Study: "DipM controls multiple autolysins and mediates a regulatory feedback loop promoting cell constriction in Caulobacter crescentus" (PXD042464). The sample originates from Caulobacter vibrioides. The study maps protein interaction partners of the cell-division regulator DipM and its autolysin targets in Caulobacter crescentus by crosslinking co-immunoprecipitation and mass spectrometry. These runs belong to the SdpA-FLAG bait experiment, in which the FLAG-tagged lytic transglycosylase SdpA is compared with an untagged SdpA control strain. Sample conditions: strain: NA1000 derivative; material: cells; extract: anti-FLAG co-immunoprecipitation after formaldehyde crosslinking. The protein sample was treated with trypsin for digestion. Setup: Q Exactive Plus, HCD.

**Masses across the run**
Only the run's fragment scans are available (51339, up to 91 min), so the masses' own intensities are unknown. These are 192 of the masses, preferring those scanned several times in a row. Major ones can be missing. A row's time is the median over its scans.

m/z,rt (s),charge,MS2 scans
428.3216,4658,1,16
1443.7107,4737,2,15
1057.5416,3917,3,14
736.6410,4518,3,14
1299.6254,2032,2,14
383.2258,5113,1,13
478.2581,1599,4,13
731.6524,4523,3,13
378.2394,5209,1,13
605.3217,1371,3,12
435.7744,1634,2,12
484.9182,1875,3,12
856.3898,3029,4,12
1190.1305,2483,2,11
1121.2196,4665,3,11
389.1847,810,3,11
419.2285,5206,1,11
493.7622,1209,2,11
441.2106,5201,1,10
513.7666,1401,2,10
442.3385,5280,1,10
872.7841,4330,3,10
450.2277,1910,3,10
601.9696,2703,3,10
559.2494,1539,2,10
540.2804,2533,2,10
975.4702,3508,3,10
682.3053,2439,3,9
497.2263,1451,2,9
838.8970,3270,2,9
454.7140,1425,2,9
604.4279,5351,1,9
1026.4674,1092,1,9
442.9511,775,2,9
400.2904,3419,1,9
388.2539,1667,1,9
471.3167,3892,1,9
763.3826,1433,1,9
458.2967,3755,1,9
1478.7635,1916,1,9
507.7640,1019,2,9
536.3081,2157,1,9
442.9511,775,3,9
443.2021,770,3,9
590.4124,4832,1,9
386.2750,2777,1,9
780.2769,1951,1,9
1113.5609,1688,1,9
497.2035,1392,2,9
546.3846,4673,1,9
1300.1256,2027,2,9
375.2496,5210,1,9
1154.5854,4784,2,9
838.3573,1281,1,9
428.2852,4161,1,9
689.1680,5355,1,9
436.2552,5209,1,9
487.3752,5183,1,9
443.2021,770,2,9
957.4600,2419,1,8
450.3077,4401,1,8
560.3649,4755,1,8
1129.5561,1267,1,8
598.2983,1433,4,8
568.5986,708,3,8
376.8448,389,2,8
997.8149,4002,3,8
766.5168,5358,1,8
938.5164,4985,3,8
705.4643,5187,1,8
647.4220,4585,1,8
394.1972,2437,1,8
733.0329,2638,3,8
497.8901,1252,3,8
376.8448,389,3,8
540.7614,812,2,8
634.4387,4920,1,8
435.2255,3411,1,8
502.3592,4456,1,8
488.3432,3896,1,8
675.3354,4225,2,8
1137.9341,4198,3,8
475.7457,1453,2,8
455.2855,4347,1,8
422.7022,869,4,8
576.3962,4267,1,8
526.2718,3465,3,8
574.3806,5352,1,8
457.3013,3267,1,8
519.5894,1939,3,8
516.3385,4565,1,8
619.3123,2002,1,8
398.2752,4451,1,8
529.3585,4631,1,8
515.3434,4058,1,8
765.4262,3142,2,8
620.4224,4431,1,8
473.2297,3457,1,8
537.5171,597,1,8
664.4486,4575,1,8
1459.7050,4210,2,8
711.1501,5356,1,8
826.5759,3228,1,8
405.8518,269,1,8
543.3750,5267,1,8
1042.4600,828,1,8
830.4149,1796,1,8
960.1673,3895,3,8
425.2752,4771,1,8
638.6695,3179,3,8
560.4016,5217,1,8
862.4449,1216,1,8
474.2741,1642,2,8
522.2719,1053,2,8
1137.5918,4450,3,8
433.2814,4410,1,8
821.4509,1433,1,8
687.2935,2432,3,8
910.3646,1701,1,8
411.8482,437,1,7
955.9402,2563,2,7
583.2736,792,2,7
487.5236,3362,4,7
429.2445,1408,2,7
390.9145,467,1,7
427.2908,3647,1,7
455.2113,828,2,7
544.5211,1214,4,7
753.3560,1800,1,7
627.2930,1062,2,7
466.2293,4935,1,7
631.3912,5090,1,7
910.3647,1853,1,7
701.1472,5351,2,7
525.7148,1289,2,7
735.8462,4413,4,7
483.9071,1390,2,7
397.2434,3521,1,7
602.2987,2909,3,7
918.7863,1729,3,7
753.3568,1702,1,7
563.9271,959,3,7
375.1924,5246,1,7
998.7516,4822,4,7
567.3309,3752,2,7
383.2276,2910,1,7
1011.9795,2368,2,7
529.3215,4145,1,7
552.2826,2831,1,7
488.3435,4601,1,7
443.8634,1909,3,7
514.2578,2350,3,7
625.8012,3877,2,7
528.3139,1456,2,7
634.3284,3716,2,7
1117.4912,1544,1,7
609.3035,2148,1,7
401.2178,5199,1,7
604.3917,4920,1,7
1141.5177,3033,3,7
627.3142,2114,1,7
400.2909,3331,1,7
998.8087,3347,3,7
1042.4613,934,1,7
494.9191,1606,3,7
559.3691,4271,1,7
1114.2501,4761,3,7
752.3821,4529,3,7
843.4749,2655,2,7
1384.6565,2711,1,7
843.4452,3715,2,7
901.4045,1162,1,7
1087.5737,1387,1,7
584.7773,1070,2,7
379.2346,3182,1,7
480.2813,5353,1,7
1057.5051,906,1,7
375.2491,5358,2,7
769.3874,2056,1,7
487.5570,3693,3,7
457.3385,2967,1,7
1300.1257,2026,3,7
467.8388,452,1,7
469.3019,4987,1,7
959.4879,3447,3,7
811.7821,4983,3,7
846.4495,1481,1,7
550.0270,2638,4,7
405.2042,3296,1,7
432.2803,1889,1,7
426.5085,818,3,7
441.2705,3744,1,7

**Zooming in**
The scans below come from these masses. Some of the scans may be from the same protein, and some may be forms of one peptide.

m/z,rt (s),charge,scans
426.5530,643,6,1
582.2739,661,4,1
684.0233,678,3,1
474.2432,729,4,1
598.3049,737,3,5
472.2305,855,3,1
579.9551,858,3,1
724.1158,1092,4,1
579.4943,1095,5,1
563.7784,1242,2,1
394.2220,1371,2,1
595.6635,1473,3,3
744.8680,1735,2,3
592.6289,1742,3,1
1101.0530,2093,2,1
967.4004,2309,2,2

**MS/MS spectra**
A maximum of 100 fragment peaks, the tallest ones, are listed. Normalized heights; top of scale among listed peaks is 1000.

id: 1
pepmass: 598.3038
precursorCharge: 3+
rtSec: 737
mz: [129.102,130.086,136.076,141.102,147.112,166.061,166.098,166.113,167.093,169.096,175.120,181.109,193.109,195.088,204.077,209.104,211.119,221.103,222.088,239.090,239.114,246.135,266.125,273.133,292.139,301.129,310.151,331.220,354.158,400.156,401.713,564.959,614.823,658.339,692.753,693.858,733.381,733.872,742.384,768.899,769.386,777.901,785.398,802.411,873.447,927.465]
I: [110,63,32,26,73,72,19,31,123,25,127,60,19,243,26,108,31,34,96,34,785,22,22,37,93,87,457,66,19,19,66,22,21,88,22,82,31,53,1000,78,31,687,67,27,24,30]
Peak labels: 175.120 = y1; 331.220 = y2; 166.113 = y2 2+; 802.411 = y7; 401.713 = y7 2+; 873.447 = y8; 614.823 = y12 2+; 658.339 = y13 2+; 693.858 = y14 2+; 742.384 = y15 2+; 777.901 = y16 2+; 239.114 = b2; 310.151 = b3; 927.465 = y9-NH3; 733.381 = y15-H2O 2+; 733.872 = y15-NH3 2+; 768.899 = y16-H2O 2+; 769.386 = y16-NH3 2+; 221.103 = b2-H2O; 292.139 = b3-H2O; 211.119 = a2; 141.102 = internal-AP-CO; 169.096 = internal-AP; 181.109 = internal-HA-CO; 209.104 = internal-HA
Best hit: THAPASGNLAAPSSAERR
Match probability: 90%

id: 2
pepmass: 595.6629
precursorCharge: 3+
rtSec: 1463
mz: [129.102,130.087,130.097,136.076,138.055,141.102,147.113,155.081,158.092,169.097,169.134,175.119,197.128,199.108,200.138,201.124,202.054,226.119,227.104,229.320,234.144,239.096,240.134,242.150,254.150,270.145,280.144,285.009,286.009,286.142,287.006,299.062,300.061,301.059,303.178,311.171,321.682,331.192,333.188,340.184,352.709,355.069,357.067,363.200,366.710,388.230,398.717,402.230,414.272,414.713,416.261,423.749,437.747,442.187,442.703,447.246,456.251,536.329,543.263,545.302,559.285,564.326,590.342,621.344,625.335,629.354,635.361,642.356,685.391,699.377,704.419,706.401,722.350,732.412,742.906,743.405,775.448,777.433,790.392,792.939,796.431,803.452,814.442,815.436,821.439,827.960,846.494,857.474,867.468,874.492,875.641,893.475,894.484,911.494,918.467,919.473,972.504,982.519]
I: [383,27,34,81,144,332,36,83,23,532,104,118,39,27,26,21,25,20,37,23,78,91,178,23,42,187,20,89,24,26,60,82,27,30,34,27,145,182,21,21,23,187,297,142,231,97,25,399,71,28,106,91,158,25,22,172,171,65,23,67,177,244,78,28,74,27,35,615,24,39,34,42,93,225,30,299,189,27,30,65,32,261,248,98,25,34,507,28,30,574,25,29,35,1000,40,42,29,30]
Peak labels: 175.119 = y1; 303.178 = y2; 416.261 = y3; 545.302 = y4; 642.356 = y5; 321.682 = y5 2+; 743.405 = y6; 814.442 = y7; 911.494 = y8; 456.251 = y8 2+; 155.081 = b2; 564.326 = b6; 331.192 = b7 2+; 732.412 = b8; 366.710 = b8 2+; 803.452 = b9; 402.230 = b9 2+; 874.492 = b10; 437.747 = b10 2+; 158.092 = y1-NH3; 625.335 = y5-NH3; 363.200 = y6-H2O 2+; 796.431 = y7-H2O; 398.717 = y7-H2O 2+; 893.475 = y8-H2O; 447.246 = b5-H2O; 536.329 = a6; 704.419 = a8; 846.494 = a10; 141.102 = internal-PA-CO; 169.097 = internal-PA; 169.134 = internal-VP-CO; 197.128 = internal-VP; 199.108 = internal-TP; 227.104 = internal-PE; 240.134 = internal-PAA; 242.150 = internal-IQ; 254.150 = internal-PGV; 270.145 = internal-PAT; 311.171 = internal-PAAA; 340.184 = internal-PEI
Best hit: GPRPGVPAAAPATPEIQR
Match probability: 99%

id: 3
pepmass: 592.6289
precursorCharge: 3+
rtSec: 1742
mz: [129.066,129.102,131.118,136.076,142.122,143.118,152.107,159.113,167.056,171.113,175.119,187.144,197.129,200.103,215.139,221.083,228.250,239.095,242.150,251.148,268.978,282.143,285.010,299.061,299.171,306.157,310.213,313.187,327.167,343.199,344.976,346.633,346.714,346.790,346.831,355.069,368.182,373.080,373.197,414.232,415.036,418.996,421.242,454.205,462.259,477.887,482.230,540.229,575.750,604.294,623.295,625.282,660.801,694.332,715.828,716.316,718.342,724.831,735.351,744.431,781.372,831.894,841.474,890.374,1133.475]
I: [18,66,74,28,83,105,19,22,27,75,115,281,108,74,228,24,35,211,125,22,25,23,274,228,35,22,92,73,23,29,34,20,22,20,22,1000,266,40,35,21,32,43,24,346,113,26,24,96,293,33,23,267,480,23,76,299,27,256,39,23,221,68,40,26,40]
Peak labels: 175.119 = y1; 306.157 = y2; 462.259 = y3; 735.351 = y6; 368.182 = y6 2+; 454.205 = y8 2+; 540.229 = y10 2+; 575.750 = y11 2+; 625.282 = y12 2+; 660.801 = y13 2+; 724.831 = y14 2+; 781.372 = y15 2+; 831.894 = y16 2+; 215.139 = b2; 890.374 = y8-NH3; 715.828 = y14-H2O 2+; 716.316 = y14-NH3 2+; 197.129 = b2-H2O; 310.213 = b3-H2O; 187.144 = a2; 129.066 = internal-AG; 143.118 = internal-AV-CO; 171.113 = internal-AV; 200.103 = internal-QA; 242.150 = internal-IQ; 299.171 = internal-QAV; 313.187 = internal-IQA; 343.199 = internal-TIQ; 414.232 = internal-TIQA
Best hit: LTIQAVAGDGDSADRMR
Match probability: 99%

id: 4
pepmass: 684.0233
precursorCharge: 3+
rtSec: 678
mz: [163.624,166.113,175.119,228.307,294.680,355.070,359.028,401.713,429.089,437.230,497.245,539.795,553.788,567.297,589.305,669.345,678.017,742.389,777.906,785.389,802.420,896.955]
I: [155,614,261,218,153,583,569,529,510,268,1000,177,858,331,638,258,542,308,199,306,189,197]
Relative to scan 1, this peptide measures about 257.16 Da heavier. The peaks in common include that scan's y1, y2 2+, y7, y7 2+, y15 2+ and y16 2+. Shifted by that mass: that scan's b3 to 567.297 (b5 here).
Peak labels: 175.119 = y1; 166.113 = y2 2+; 802.420 = y7; 401.713 = y7 2+; 437.230 = y8 2+; 742.389 = y15 2+; 777.906 = y16 2+; 896.955 = y18 2+; 567.297 = b5; 497.245 = b10 2+; 553.788 = b11 2+; 589.305 = b12 2+; 785.389 = y7-NH3; 678.017 = precursor-H2O 3+
Best hit: TRTHAPASGNLAAPSSAERR
Match probability: 90%

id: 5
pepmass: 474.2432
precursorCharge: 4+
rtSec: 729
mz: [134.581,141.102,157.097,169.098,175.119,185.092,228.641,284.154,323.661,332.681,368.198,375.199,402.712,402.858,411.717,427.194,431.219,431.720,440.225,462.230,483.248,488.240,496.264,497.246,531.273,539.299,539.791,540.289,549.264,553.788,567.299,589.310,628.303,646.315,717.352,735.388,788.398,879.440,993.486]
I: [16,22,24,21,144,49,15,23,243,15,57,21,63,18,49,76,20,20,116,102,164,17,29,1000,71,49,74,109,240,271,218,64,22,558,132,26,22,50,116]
Relative to scan 4, this peptide measures about 156.10 Da lighter. The peaks in common include that scan's b5, b10 2+, b11 2+, b12 2+ and y1. Moved by the same mass, divided by the ion's charge: scan 4's y7 to 646.315 (y6 here), y7 2+ to 323.661 (y6 2+ here).
Peak labels: 175.119 = y1; 375.199 = y3; 462.230 = y4; 549.264 = y5; 646.315 = y6; 323.661 = y6 2+; 717.352 = y7; 496.264 = b4; 567.299 = b5; 284.154 = b5 2+; 332.681 = b6 2+; 735.388 = b7; 368.198 = b7 2+; 411.717 = b8 2+; 879.440 = b9; 440.225 = b9 2+; 993.486 = b10; 497.246 = b10 2+; 553.788 = b11 2+; 589.310 = b12 2+; 628.303 = y6-H2O; 402.712 = b8-H2O 2+; 431.219 = b9-H2O 2+; 488.240 = b10-H2O 2+; 141.102 = internal-AP-CO; 157.097 = internal-PS-CO; 169.098 = internal-AP; 185.092 = internal-PS; 427.194 = internal-PASGN; 431.720 = b9-H2O 2+ M+1
Best hit: TRTHAPASGNLAAPSSAER
Match probability: 99%

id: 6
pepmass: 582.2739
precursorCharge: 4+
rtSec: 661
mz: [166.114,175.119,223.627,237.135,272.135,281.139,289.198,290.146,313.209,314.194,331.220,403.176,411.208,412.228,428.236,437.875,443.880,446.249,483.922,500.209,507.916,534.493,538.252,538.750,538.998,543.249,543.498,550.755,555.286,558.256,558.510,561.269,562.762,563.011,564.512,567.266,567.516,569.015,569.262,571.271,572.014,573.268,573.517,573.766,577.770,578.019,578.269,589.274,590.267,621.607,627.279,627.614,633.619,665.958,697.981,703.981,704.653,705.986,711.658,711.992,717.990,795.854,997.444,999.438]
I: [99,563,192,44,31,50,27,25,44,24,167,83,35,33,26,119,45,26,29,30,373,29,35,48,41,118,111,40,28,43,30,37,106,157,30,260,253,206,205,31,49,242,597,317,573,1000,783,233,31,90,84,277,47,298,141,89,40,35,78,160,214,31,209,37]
Peak labels: 175.119 = y1; 331.220 = y2; 166.114 = y2 2+; 446.249 = y3; 223.627 = y3 2+; 561.269 = y4; 281.139 = y4 2+; 403.176 = y6 2+; 443.880 = y10 3+; 412.228 = b4; 997.444 = b11; 507.916 = b15 3+; 589.274 = b17 3+; 627.614 = b18 3+; 665.958 = b19 3+; 717.990 = b20 3+; 313.209 = y2-H2O; 314.194 = y2-NH3; 428.236 = y3-H2O; 272.135 = y4-H2O 2+; 500.209 = y8-H2O 2+; 578.269 = y9-H2O 2+; 577.770 = precursor-H2O 4+; 578.019 = precursor-NH3 4+
Best hit: SAPRPGGGAMDRRPDEDDDRR
Match probability: 90%

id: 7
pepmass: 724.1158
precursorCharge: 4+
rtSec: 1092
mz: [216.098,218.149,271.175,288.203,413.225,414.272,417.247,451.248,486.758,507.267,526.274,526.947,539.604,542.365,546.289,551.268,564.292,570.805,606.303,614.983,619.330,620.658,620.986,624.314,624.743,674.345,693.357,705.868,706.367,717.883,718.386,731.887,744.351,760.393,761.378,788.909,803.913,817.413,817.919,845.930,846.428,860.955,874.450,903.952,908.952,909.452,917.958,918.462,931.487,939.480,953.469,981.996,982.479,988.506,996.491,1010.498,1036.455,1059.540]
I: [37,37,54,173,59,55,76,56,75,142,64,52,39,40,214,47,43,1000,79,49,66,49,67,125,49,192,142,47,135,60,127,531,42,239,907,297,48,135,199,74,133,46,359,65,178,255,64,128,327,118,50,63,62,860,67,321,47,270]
Peak labels: 288.203 = y2; 417.247 = y3; 546.289 = y4; 674.345 = y5; 761.378 = y6; 931.487 = y8; 988.506 = y9; 1059.540 = y10; 693.357 = y22 3+; 551.268 = b5; 486.758 = b9 2+; 570.805 = b11 2+; 619.330 = b12 2+; 413.225 = b12 3+; 731.887 = b14 2+; 760.393 = b15 2+; 507.267 = b15 3+; 788.909 = b16 2+; 526.274 = b16 3+; 817.413 = b17 2+; 845.930 = b18 2+; 564.292 = b18 3+; 917.958 = b20 2+; 953.469 = b21 2+; 981.996 = b22 2+; 1010.498 = b23 2+; 271.175 = y2-NH3; 744.351 = y6-NH3; 903.952 = y20-H2O 2+; 908.952 = b20-H2O 2+; 909.452 = b20-NH3 2+; 216.098 = internal-SQ; 817.919 = b17 2+ M+1; 846.428 = b18 2+ M+1; 918.462 = b20 2+ M+1
Best hit: RHGEAPAPRPAPPQGGGGGSAGGLSQEELR
Match probability: 99%

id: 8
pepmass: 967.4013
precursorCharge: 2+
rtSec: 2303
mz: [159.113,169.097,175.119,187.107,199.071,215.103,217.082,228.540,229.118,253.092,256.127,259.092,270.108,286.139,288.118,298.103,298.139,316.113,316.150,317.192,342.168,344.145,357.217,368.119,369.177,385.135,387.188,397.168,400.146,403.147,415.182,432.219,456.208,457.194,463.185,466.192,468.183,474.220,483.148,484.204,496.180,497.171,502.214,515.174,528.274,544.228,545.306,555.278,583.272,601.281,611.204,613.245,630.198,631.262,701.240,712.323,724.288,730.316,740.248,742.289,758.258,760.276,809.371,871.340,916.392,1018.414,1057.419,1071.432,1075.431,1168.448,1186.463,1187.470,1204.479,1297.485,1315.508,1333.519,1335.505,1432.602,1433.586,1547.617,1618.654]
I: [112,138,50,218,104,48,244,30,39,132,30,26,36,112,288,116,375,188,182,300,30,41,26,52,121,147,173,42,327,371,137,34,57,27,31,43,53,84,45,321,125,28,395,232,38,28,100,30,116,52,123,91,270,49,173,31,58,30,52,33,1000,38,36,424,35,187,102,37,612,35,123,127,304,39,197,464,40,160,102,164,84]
Peak labels: 400.146 = y3; 515.174 = y4; 630.198 = y5; 701.240 = y6; 758.258 = y7; 871.340 = y8; 1018.414 = y9; 1075.431 = y10; 1204.479 = y11; 1333.519 = y12; 1432.602 = y13; 1547.617 = y14; 1618.654 = y15; 187.107 = b2; 316.150 = b3; 387.188 = b4; 502.214 = b5; 601.281 = b6; 730.316 = b7; 916.392 = b9; 497.171 = y4-H2O; 740.248 = y7-H2O; 1057.419 = y10-H2O; 1186.463 = y11-H2O; 1315.508 = y12-H2O; 169.097 = b2-H2O; 298.139 = b3-H2O; 369.177 = b4-H2O; 484.204 = b5-H2O; 583.272 = b6-H2O; 712.323 = b7-H2O; 159.113 = a2; 474.220 = a5; 199.071 = internal-SE-H2O; 215.103 = internal-DV; 217.082 = internal-SE; 229.118 = internal-VE; 253.092 = internal-DH; 259.092 = internal-EE; 270.108 = internal-SEA-H2O; 286.139 = internal-ADV; 288.118 = internal-SEA; 298.103 = internal-EAD-H2O; 316.113 = internal-EAD; 344.145 = internal-DVE; 368.119 = internal-DDH; 403.147 = internal-SEAD; 415.182 = internal-EADV; 463.185 = internal-EEGF; 483.148 = internal-DDHD; 1187.470 = y11-H2O M+1
Best hit: VSEADVEEGFIGADDHDE
Match probability: 99%

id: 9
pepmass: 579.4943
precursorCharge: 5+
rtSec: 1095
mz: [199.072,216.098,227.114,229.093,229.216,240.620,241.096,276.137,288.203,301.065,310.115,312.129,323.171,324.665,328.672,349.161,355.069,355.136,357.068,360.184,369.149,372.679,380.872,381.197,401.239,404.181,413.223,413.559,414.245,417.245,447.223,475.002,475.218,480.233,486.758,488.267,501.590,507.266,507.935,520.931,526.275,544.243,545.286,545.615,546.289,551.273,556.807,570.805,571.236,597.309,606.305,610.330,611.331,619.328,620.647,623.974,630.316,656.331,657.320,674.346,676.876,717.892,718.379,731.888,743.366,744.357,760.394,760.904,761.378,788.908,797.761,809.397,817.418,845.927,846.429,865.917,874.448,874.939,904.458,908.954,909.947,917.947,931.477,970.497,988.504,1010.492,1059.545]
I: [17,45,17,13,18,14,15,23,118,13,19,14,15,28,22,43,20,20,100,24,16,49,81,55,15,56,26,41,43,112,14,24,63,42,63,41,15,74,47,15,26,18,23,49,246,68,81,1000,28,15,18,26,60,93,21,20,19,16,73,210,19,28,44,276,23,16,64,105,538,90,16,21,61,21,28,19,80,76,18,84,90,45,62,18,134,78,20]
The same neutral mass as scan 7, in a different charge state and at about the same time. Recurring here: that scan's y2, y3, y4, y5, y6, y8, y9 and y10.
Peak labels: 288.203 = y2; 417.245 = y3; 546.289 = y4; 674.346 = y5; 761.378 = y6; 381.197 = y6 2+; 931.477 = y8; 988.504 = y9; 1059.545 = y10; 480.233 = b4; 240.620 = b4 2+; 551.273 = b5; 276.137 = b5 2+; 324.665 = b6 2+; 360.184 = b7 2+; 486.758 = b9 2+; 570.805 = b11 2+; 380.872 = b11 3+; 619.328 = b12 2+; 413.223 = b12 3+; 731.888 = b14 2+; 488.267 = b14 3+; 760.394 = b15 2+; 507.266 = b15 3+; 788.908 = b16 2+; 526.275 = b16 3+; 817.418 = b17 2+; 545.286 = b17 3+; 845.927 = b18 2+; 917.947 = b20 2+; 1010.492 = b23 2+; 656.331 = y5-H2O; 657.320 = y5-NH3; 328.672 = y5-H2O 2+; 743.366 = y6-H2O; 744.357 = y6-NH3; 372.679 = y6-NH3 2+; 970.497 = y9-H2O; 630.316 = b6-H2O; 610.330 = b12-H2O 2+; 865.917 = b19-NH3 2+; 908.954 = b20-H2O 2+; 216.098 = internal-SQ; 229.093 = internal-GGGG; 323.171 = internal-PPQ; 846.429 = b18 2+ M+1
Best hit: RHGEAPAPRPAPPQGGGGGSAGGLSQEELR
Match probability: 99%

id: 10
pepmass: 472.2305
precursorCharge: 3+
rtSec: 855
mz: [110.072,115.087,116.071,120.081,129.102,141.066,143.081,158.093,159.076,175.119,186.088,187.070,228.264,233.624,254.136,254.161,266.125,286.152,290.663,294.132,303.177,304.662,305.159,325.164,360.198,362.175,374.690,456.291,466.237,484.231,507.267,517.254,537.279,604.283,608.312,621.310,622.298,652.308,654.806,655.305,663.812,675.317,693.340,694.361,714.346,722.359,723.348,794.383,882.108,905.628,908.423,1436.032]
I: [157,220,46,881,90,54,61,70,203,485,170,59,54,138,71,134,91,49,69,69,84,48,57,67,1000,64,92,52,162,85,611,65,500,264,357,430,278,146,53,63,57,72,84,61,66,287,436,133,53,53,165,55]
Peak labels: 175.119 = y1; 303.177 = y2; 360.198 = y3; 507.267 = y4; 254.136 = y4 2+; 621.310 = y5; 537.279 = b5; 608.312 = b6; 304.662 = b6 2+; 723.348 = b7; 362.175 = b7 2+; 794.383 = b8; 908.423 = b9; 158.093 = y1-NH3; 286.152 = y2-NH3; 604.283 = y5-NH3; 675.317 = y6-NH3; 663.812 = y12-NH3 2+; 159.076 = internal-DA-CO; 186.088 = internal-AN; 187.070 = internal-DA; 254.161 = internal-PR; 466.237 = internal-PRPD; 652.308 = internal-PRPDAN(+0.98); 120.081 = Imm-F
Best hit: APRPDAN(+0.98)ANFGQR
Match probability: 95%

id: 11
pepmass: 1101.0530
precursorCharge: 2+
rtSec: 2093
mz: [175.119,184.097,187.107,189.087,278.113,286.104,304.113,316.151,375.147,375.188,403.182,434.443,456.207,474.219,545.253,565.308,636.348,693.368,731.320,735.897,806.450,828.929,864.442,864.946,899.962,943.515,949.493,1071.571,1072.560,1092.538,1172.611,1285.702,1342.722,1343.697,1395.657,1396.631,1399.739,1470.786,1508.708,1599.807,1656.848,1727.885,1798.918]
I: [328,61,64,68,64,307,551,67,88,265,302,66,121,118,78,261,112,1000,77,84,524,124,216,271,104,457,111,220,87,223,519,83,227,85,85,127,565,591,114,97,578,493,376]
Peak labels: 175.119 = y1; 565.308 = y4; 636.348 = y5; 693.368 = y6; 806.450 = y7; 943.515 = y8; 1071.571 = y9; 1172.611 = y10; 1285.702 = y11; 1342.722 = y12; 1399.739 = y13; 1470.786 = y14; 735.897 = y14 2+; 1599.807 = y15; 1656.848 = y16; 828.929 = y16 2+; 1727.885 = y17; 864.442 = y17 2+; 1798.918 = y18; 899.962 = y18 2+; 949.493 = y19 2+; 189.087 = b2; 304.113 = b3; 403.182 = b4; 474.219 = b5; 545.253 = b6; 731.320 = b8; 1395.657 = b15; 286.104 = b3-H2O; 456.207 = b5-H2O; 375.188 = a4; 1092.538 = precursor-NH3 2+; 316.151 = internal-TDV; 864.946 = y17 2+ M+1
Best hit: STDVAAGEAGGITQHIGAYQVR
Match probability: 99%

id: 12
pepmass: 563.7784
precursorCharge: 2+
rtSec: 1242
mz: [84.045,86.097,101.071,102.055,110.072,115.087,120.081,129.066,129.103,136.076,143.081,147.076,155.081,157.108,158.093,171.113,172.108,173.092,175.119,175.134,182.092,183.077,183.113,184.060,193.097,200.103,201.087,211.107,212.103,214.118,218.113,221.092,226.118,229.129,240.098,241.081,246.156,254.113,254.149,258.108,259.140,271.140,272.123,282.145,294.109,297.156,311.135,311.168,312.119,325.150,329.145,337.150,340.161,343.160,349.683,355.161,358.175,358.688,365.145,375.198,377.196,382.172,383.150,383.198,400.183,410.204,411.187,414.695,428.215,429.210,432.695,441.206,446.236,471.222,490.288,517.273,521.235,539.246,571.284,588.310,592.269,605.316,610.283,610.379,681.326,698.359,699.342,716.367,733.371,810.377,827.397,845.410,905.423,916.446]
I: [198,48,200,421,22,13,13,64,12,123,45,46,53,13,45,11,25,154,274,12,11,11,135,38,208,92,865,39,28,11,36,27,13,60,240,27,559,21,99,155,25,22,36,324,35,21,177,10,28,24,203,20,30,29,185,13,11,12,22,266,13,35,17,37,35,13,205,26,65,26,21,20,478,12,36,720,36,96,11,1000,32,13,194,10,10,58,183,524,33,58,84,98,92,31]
Peak labels: 175.119 = y1; 246.156 = y2; 375.198 = y3; 446.236 = y4; 517.273 = y5; 259.140 = y5 2+; 588.310 = y6; 716.367 = y7; 358.688 = y7 2+; 845.410 = y8; 916.446 = y9; 211.107 = b2; 282.145 = b3; 411.187 = b4; 539.246 = b5; 610.283 = b6; 681.326 = b7; 157.108 = y1-H2O; 158.093 = y1-NH3; 229.129 = y2-NH3; 358.175 = y3-NH3; 429.210 = y4-NH3; 571.284 = y6-NH3; 698.359 = y7-H2O; 699.342 = y7-NH3; 349.683 = y7-H2O 2+; 827.397 = y8-H2O; 414.695 = y8-NH3 2+; 193.097 = b2-H2O; 521.235 = b5-H2O; 592.269 = b6-H2O; 84.045 = a1; 183.113 = a2; 254.149 = a3; 115.087 = internal-AA-CO; 143.081 = internal-AA; 171.113 = internal-VA; 172.108 = internal-QA-CO; 173.092 = internal-AE-CO; 183.077 = internal-AE-H2O; 200.103 = internal-QA; 201.087 = internal-AE; 214.118 = internal-AAA; 240.098 = internal-EQ-H2O; 254.113 = internal-AAE-H2O; 258.108 = internal-EQ; 271.140 = internal-QAA; 272.123 = internal-AAE; 311.135 = internal-AEQ-H2O; 329.145 = internal-AEQ; 343.160 = internal-AAAE; 400.183 = internal-AEQA; 428.215 = internal-VAEQ; 101.071 = Imm-Q; 102.055 = Imm-E
Best hit: (-17.03)-QVAEQAAAEAR
Match probability: 99%

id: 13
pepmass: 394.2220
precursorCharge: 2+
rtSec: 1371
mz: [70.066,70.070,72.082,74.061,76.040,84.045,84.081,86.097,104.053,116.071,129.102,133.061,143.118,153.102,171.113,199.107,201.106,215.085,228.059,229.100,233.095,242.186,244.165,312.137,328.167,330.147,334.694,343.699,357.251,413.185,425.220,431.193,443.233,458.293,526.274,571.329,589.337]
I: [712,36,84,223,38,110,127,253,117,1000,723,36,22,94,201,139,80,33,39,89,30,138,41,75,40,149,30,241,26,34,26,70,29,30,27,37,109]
Peak labels: 116.071 = y1; 244.165 = y2; 357.251 = y3; 458.293 = y4; 589.337 = y5; 343.699 = y6 2+; 199.107 = b2; 330.147 = b3; 431.193 = b4; 571.329 = y5-H2O; 334.694 = y6-H2O 2+; 312.137 = b3-H2O; 413.185 = b4-H2O; 526.274 = b5-H2O; 74.061 = a1; 171.113 = a2; 201.106 = internal-PM-CO; 215.085 = internal-MT-H2O; 229.100 = internal-PM; 233.095 = internal-MT; 242.186 = internal-LK; 443.233 = internal-PMTL; 70.066 = Imm-P; 84.081 = Imm-K-NH3; 86.097 = Imm-L/I; 104.053 = Imm-M
Best hit: TPMTLKP
Match probability: 99%

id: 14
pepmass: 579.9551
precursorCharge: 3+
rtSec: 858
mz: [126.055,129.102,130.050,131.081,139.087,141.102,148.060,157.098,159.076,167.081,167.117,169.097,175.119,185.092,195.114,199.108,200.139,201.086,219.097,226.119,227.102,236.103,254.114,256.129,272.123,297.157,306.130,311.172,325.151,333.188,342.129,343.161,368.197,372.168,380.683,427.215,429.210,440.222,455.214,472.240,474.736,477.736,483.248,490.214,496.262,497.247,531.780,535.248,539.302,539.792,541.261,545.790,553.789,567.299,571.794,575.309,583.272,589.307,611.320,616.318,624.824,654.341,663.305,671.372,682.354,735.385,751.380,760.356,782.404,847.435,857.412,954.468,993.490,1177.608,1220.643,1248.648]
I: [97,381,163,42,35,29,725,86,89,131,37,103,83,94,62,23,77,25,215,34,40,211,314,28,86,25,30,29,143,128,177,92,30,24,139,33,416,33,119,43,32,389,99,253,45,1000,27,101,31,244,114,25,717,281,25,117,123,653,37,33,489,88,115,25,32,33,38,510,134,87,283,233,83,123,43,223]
Relative to scan 5, the neutral mass is about 156.10 Da lighter. Shared peaks include that scan's b5, b7, b7 2+, b9 2+, b10, b10 2+, b11 2+ and b12 2+. Moved by the same mass: that scan's y3 to 219.097 (y2 here), y4 to 306.130 (y3 here), y6 to 490.214 (y5 here).
Peak labels: 148.060 = y1; 219.097 = y2; 306.130 = y3; 490.214 = y5; 496.262 = b4; 567.299 = b5; 735.385 = b7; 368.197 = b7 2+; 440.222 = b9 2+; 993.490 = b10; 497.247 = b10 2+; 553.789 = b11 2+; 1177.608 = b12; 589.307 = b12 2+; 1248.648 = b13; 624.824 = b13 2+; 130.050 = y1-H2O; 201.086 = y2-H2O; 616.318 = b13-NH3 2+; 751.380 = b16-H2O 2+; 539.302 = a5; 1220.643 = a13; 131.081 = internal-AS-CO; 141.102 = internal-AP-CO; 157.098 = internal-PS-CO; 159.076 = internal-AS; 167.081 = internal-PS-H2O; 169.097 = internal-AP; 185.092 = internal-PS; 254.114 = internal-PSS-H2O; 256.129 = internal-PAS; 272.123 = internal-PSS; 343.161 = internal-APSS
Best hit: TRTHAPASGNLAAPSSAE
Match probability: 99%

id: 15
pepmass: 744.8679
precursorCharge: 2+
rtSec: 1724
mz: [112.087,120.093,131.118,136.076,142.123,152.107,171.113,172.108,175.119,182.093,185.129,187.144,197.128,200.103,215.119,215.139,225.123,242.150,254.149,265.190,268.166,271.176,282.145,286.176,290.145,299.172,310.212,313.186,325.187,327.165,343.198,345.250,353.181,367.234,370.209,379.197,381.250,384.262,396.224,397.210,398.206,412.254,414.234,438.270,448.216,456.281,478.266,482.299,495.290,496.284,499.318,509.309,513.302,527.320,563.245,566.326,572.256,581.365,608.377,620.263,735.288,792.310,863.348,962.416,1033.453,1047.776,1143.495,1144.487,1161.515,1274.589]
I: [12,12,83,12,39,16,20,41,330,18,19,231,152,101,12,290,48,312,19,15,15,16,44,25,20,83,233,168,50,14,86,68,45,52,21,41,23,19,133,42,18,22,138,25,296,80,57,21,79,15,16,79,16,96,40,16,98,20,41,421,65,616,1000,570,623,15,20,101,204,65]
Against scan 3, the neutral mass is about 287.14 Da lighter. Recurring here: scan 3's b2 and y1. Shifted by that mass: that scan's y6 to 448.216 (y4 here).
Peak labels: 175.119 = y1; 290.145 = y2; 448.216 = y4; 563.245 = y5; 620.263 = y6; 735.288 = y7; 792.310 = y8; 863.348 = y9; 962.416 = y10; 1033.453 = y11; 1161.515 = y12; 1274.589 = y13; 215.139 = b2; 456.281 = b4; 527.320 = b5; 1143.495 = y12-H2O; 1144.487 = y12-NH3; 572.256 = y12-H2O 2+; 197.128 = b2-H2O; 310.212 = b3-H2O; 438.270 = b4-H2O; 509.309 = b5-H2O; 608.377 = b6-H2O; 187.144 = a2; 171.113 = internal-AV; 172.108 = internal-QA-CO; 200.103 = internal-QA; 242.150 = internal-IQ; 299.172 = internal-QAV; 313.186 = internal-IQA; 325.187 = internal-TIQ-H2O; 343.198 = internal-TIQ; 370.209 = internal-QAVA; 412.254 = internal-IQAV; 414.234 = internal-TIQA; 112.087 = Imm-R-NH3
Best hit: LTIQAVAGDGDSADR
Match probability: 99%

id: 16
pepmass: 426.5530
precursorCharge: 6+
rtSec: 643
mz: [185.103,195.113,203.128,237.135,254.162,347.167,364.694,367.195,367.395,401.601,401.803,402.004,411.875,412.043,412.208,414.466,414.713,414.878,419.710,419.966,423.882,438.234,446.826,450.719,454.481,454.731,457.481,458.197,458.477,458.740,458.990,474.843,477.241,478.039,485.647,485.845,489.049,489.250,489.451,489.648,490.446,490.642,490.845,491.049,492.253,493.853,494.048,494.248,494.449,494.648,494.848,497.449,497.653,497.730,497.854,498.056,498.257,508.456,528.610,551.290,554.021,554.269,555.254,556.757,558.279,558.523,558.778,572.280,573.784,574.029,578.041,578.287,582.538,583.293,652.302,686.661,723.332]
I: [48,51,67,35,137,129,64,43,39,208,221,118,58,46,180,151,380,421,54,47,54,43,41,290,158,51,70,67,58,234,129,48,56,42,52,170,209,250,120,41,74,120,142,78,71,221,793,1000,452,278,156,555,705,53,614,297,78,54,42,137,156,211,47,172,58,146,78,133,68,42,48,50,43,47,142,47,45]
Peak labels: 347.167 = y3; 572.280 = y5; 364.694 = y6 2+; 450.719 = y8 2+; 556.757 = y10 2+; 414.713 = y22 6+; 551.290 = b5; 723.332 = b7; 458.197 = y4-NH3; 554.269 = y5-H2O; 555.254 = y5-NH3; 558.279 = b10-NH3 2+; 414.878 = y22 6+ M+1; 558.778 = b10-NH3 2+ M+1
Best hit: APRPEGDRPRGPRPDGDRPQGDR
Match probability: 90%

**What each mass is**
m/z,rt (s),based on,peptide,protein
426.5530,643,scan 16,APRPEGDRPRGPRPDGDRPQGDR,infB
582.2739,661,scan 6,SAPRPGGGAMDRRPDEDDDRR,infB
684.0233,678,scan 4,TRTHAPASGNLAAPSSAERR,infB
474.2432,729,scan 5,TRTHAPASGNLAAPSSAER,infB
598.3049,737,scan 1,THAPASGNLAAPSSAERR,infB
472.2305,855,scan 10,APRPDAN(+0.98)ANFGQR,infB
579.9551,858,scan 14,TRTHAPASGNLAAPSSAE,infB
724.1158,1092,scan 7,RHGEAPAPRPAPPQGGGGGSAGGLSQEELR,infB
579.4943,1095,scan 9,RHGEAPAPRPAPPQGGGGGSAGGLSQEELR,infB
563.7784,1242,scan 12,(-17.03)-QVAEQAAAEAR,infB
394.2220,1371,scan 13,TPMTLKP,infB
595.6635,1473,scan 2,GPRPGVPAAAPATPEIQR,infB
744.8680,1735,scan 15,LTIQAVAGDGDSADR,infB
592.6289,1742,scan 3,LTIQAVAGDGDSADRMR,infB
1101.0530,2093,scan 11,STDVAAGEAGGITQHIGAYQVR,infB
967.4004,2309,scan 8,VSEADVEEGFIGADDHDE,infB

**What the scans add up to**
- Scans 1, 2, 3, 4, 5, 6, 7, 8, 9, 10, 11, 12, 13, 14, 15 and 16: 15 peptides of Translation initiation factor IF-2 (infB, Q9AC25). These scans cover residues 14-20, 49-97, 113-123, 237-272, 316-333, 337-357, 380-396, 484-501 and 529-550 of its 1009 residues.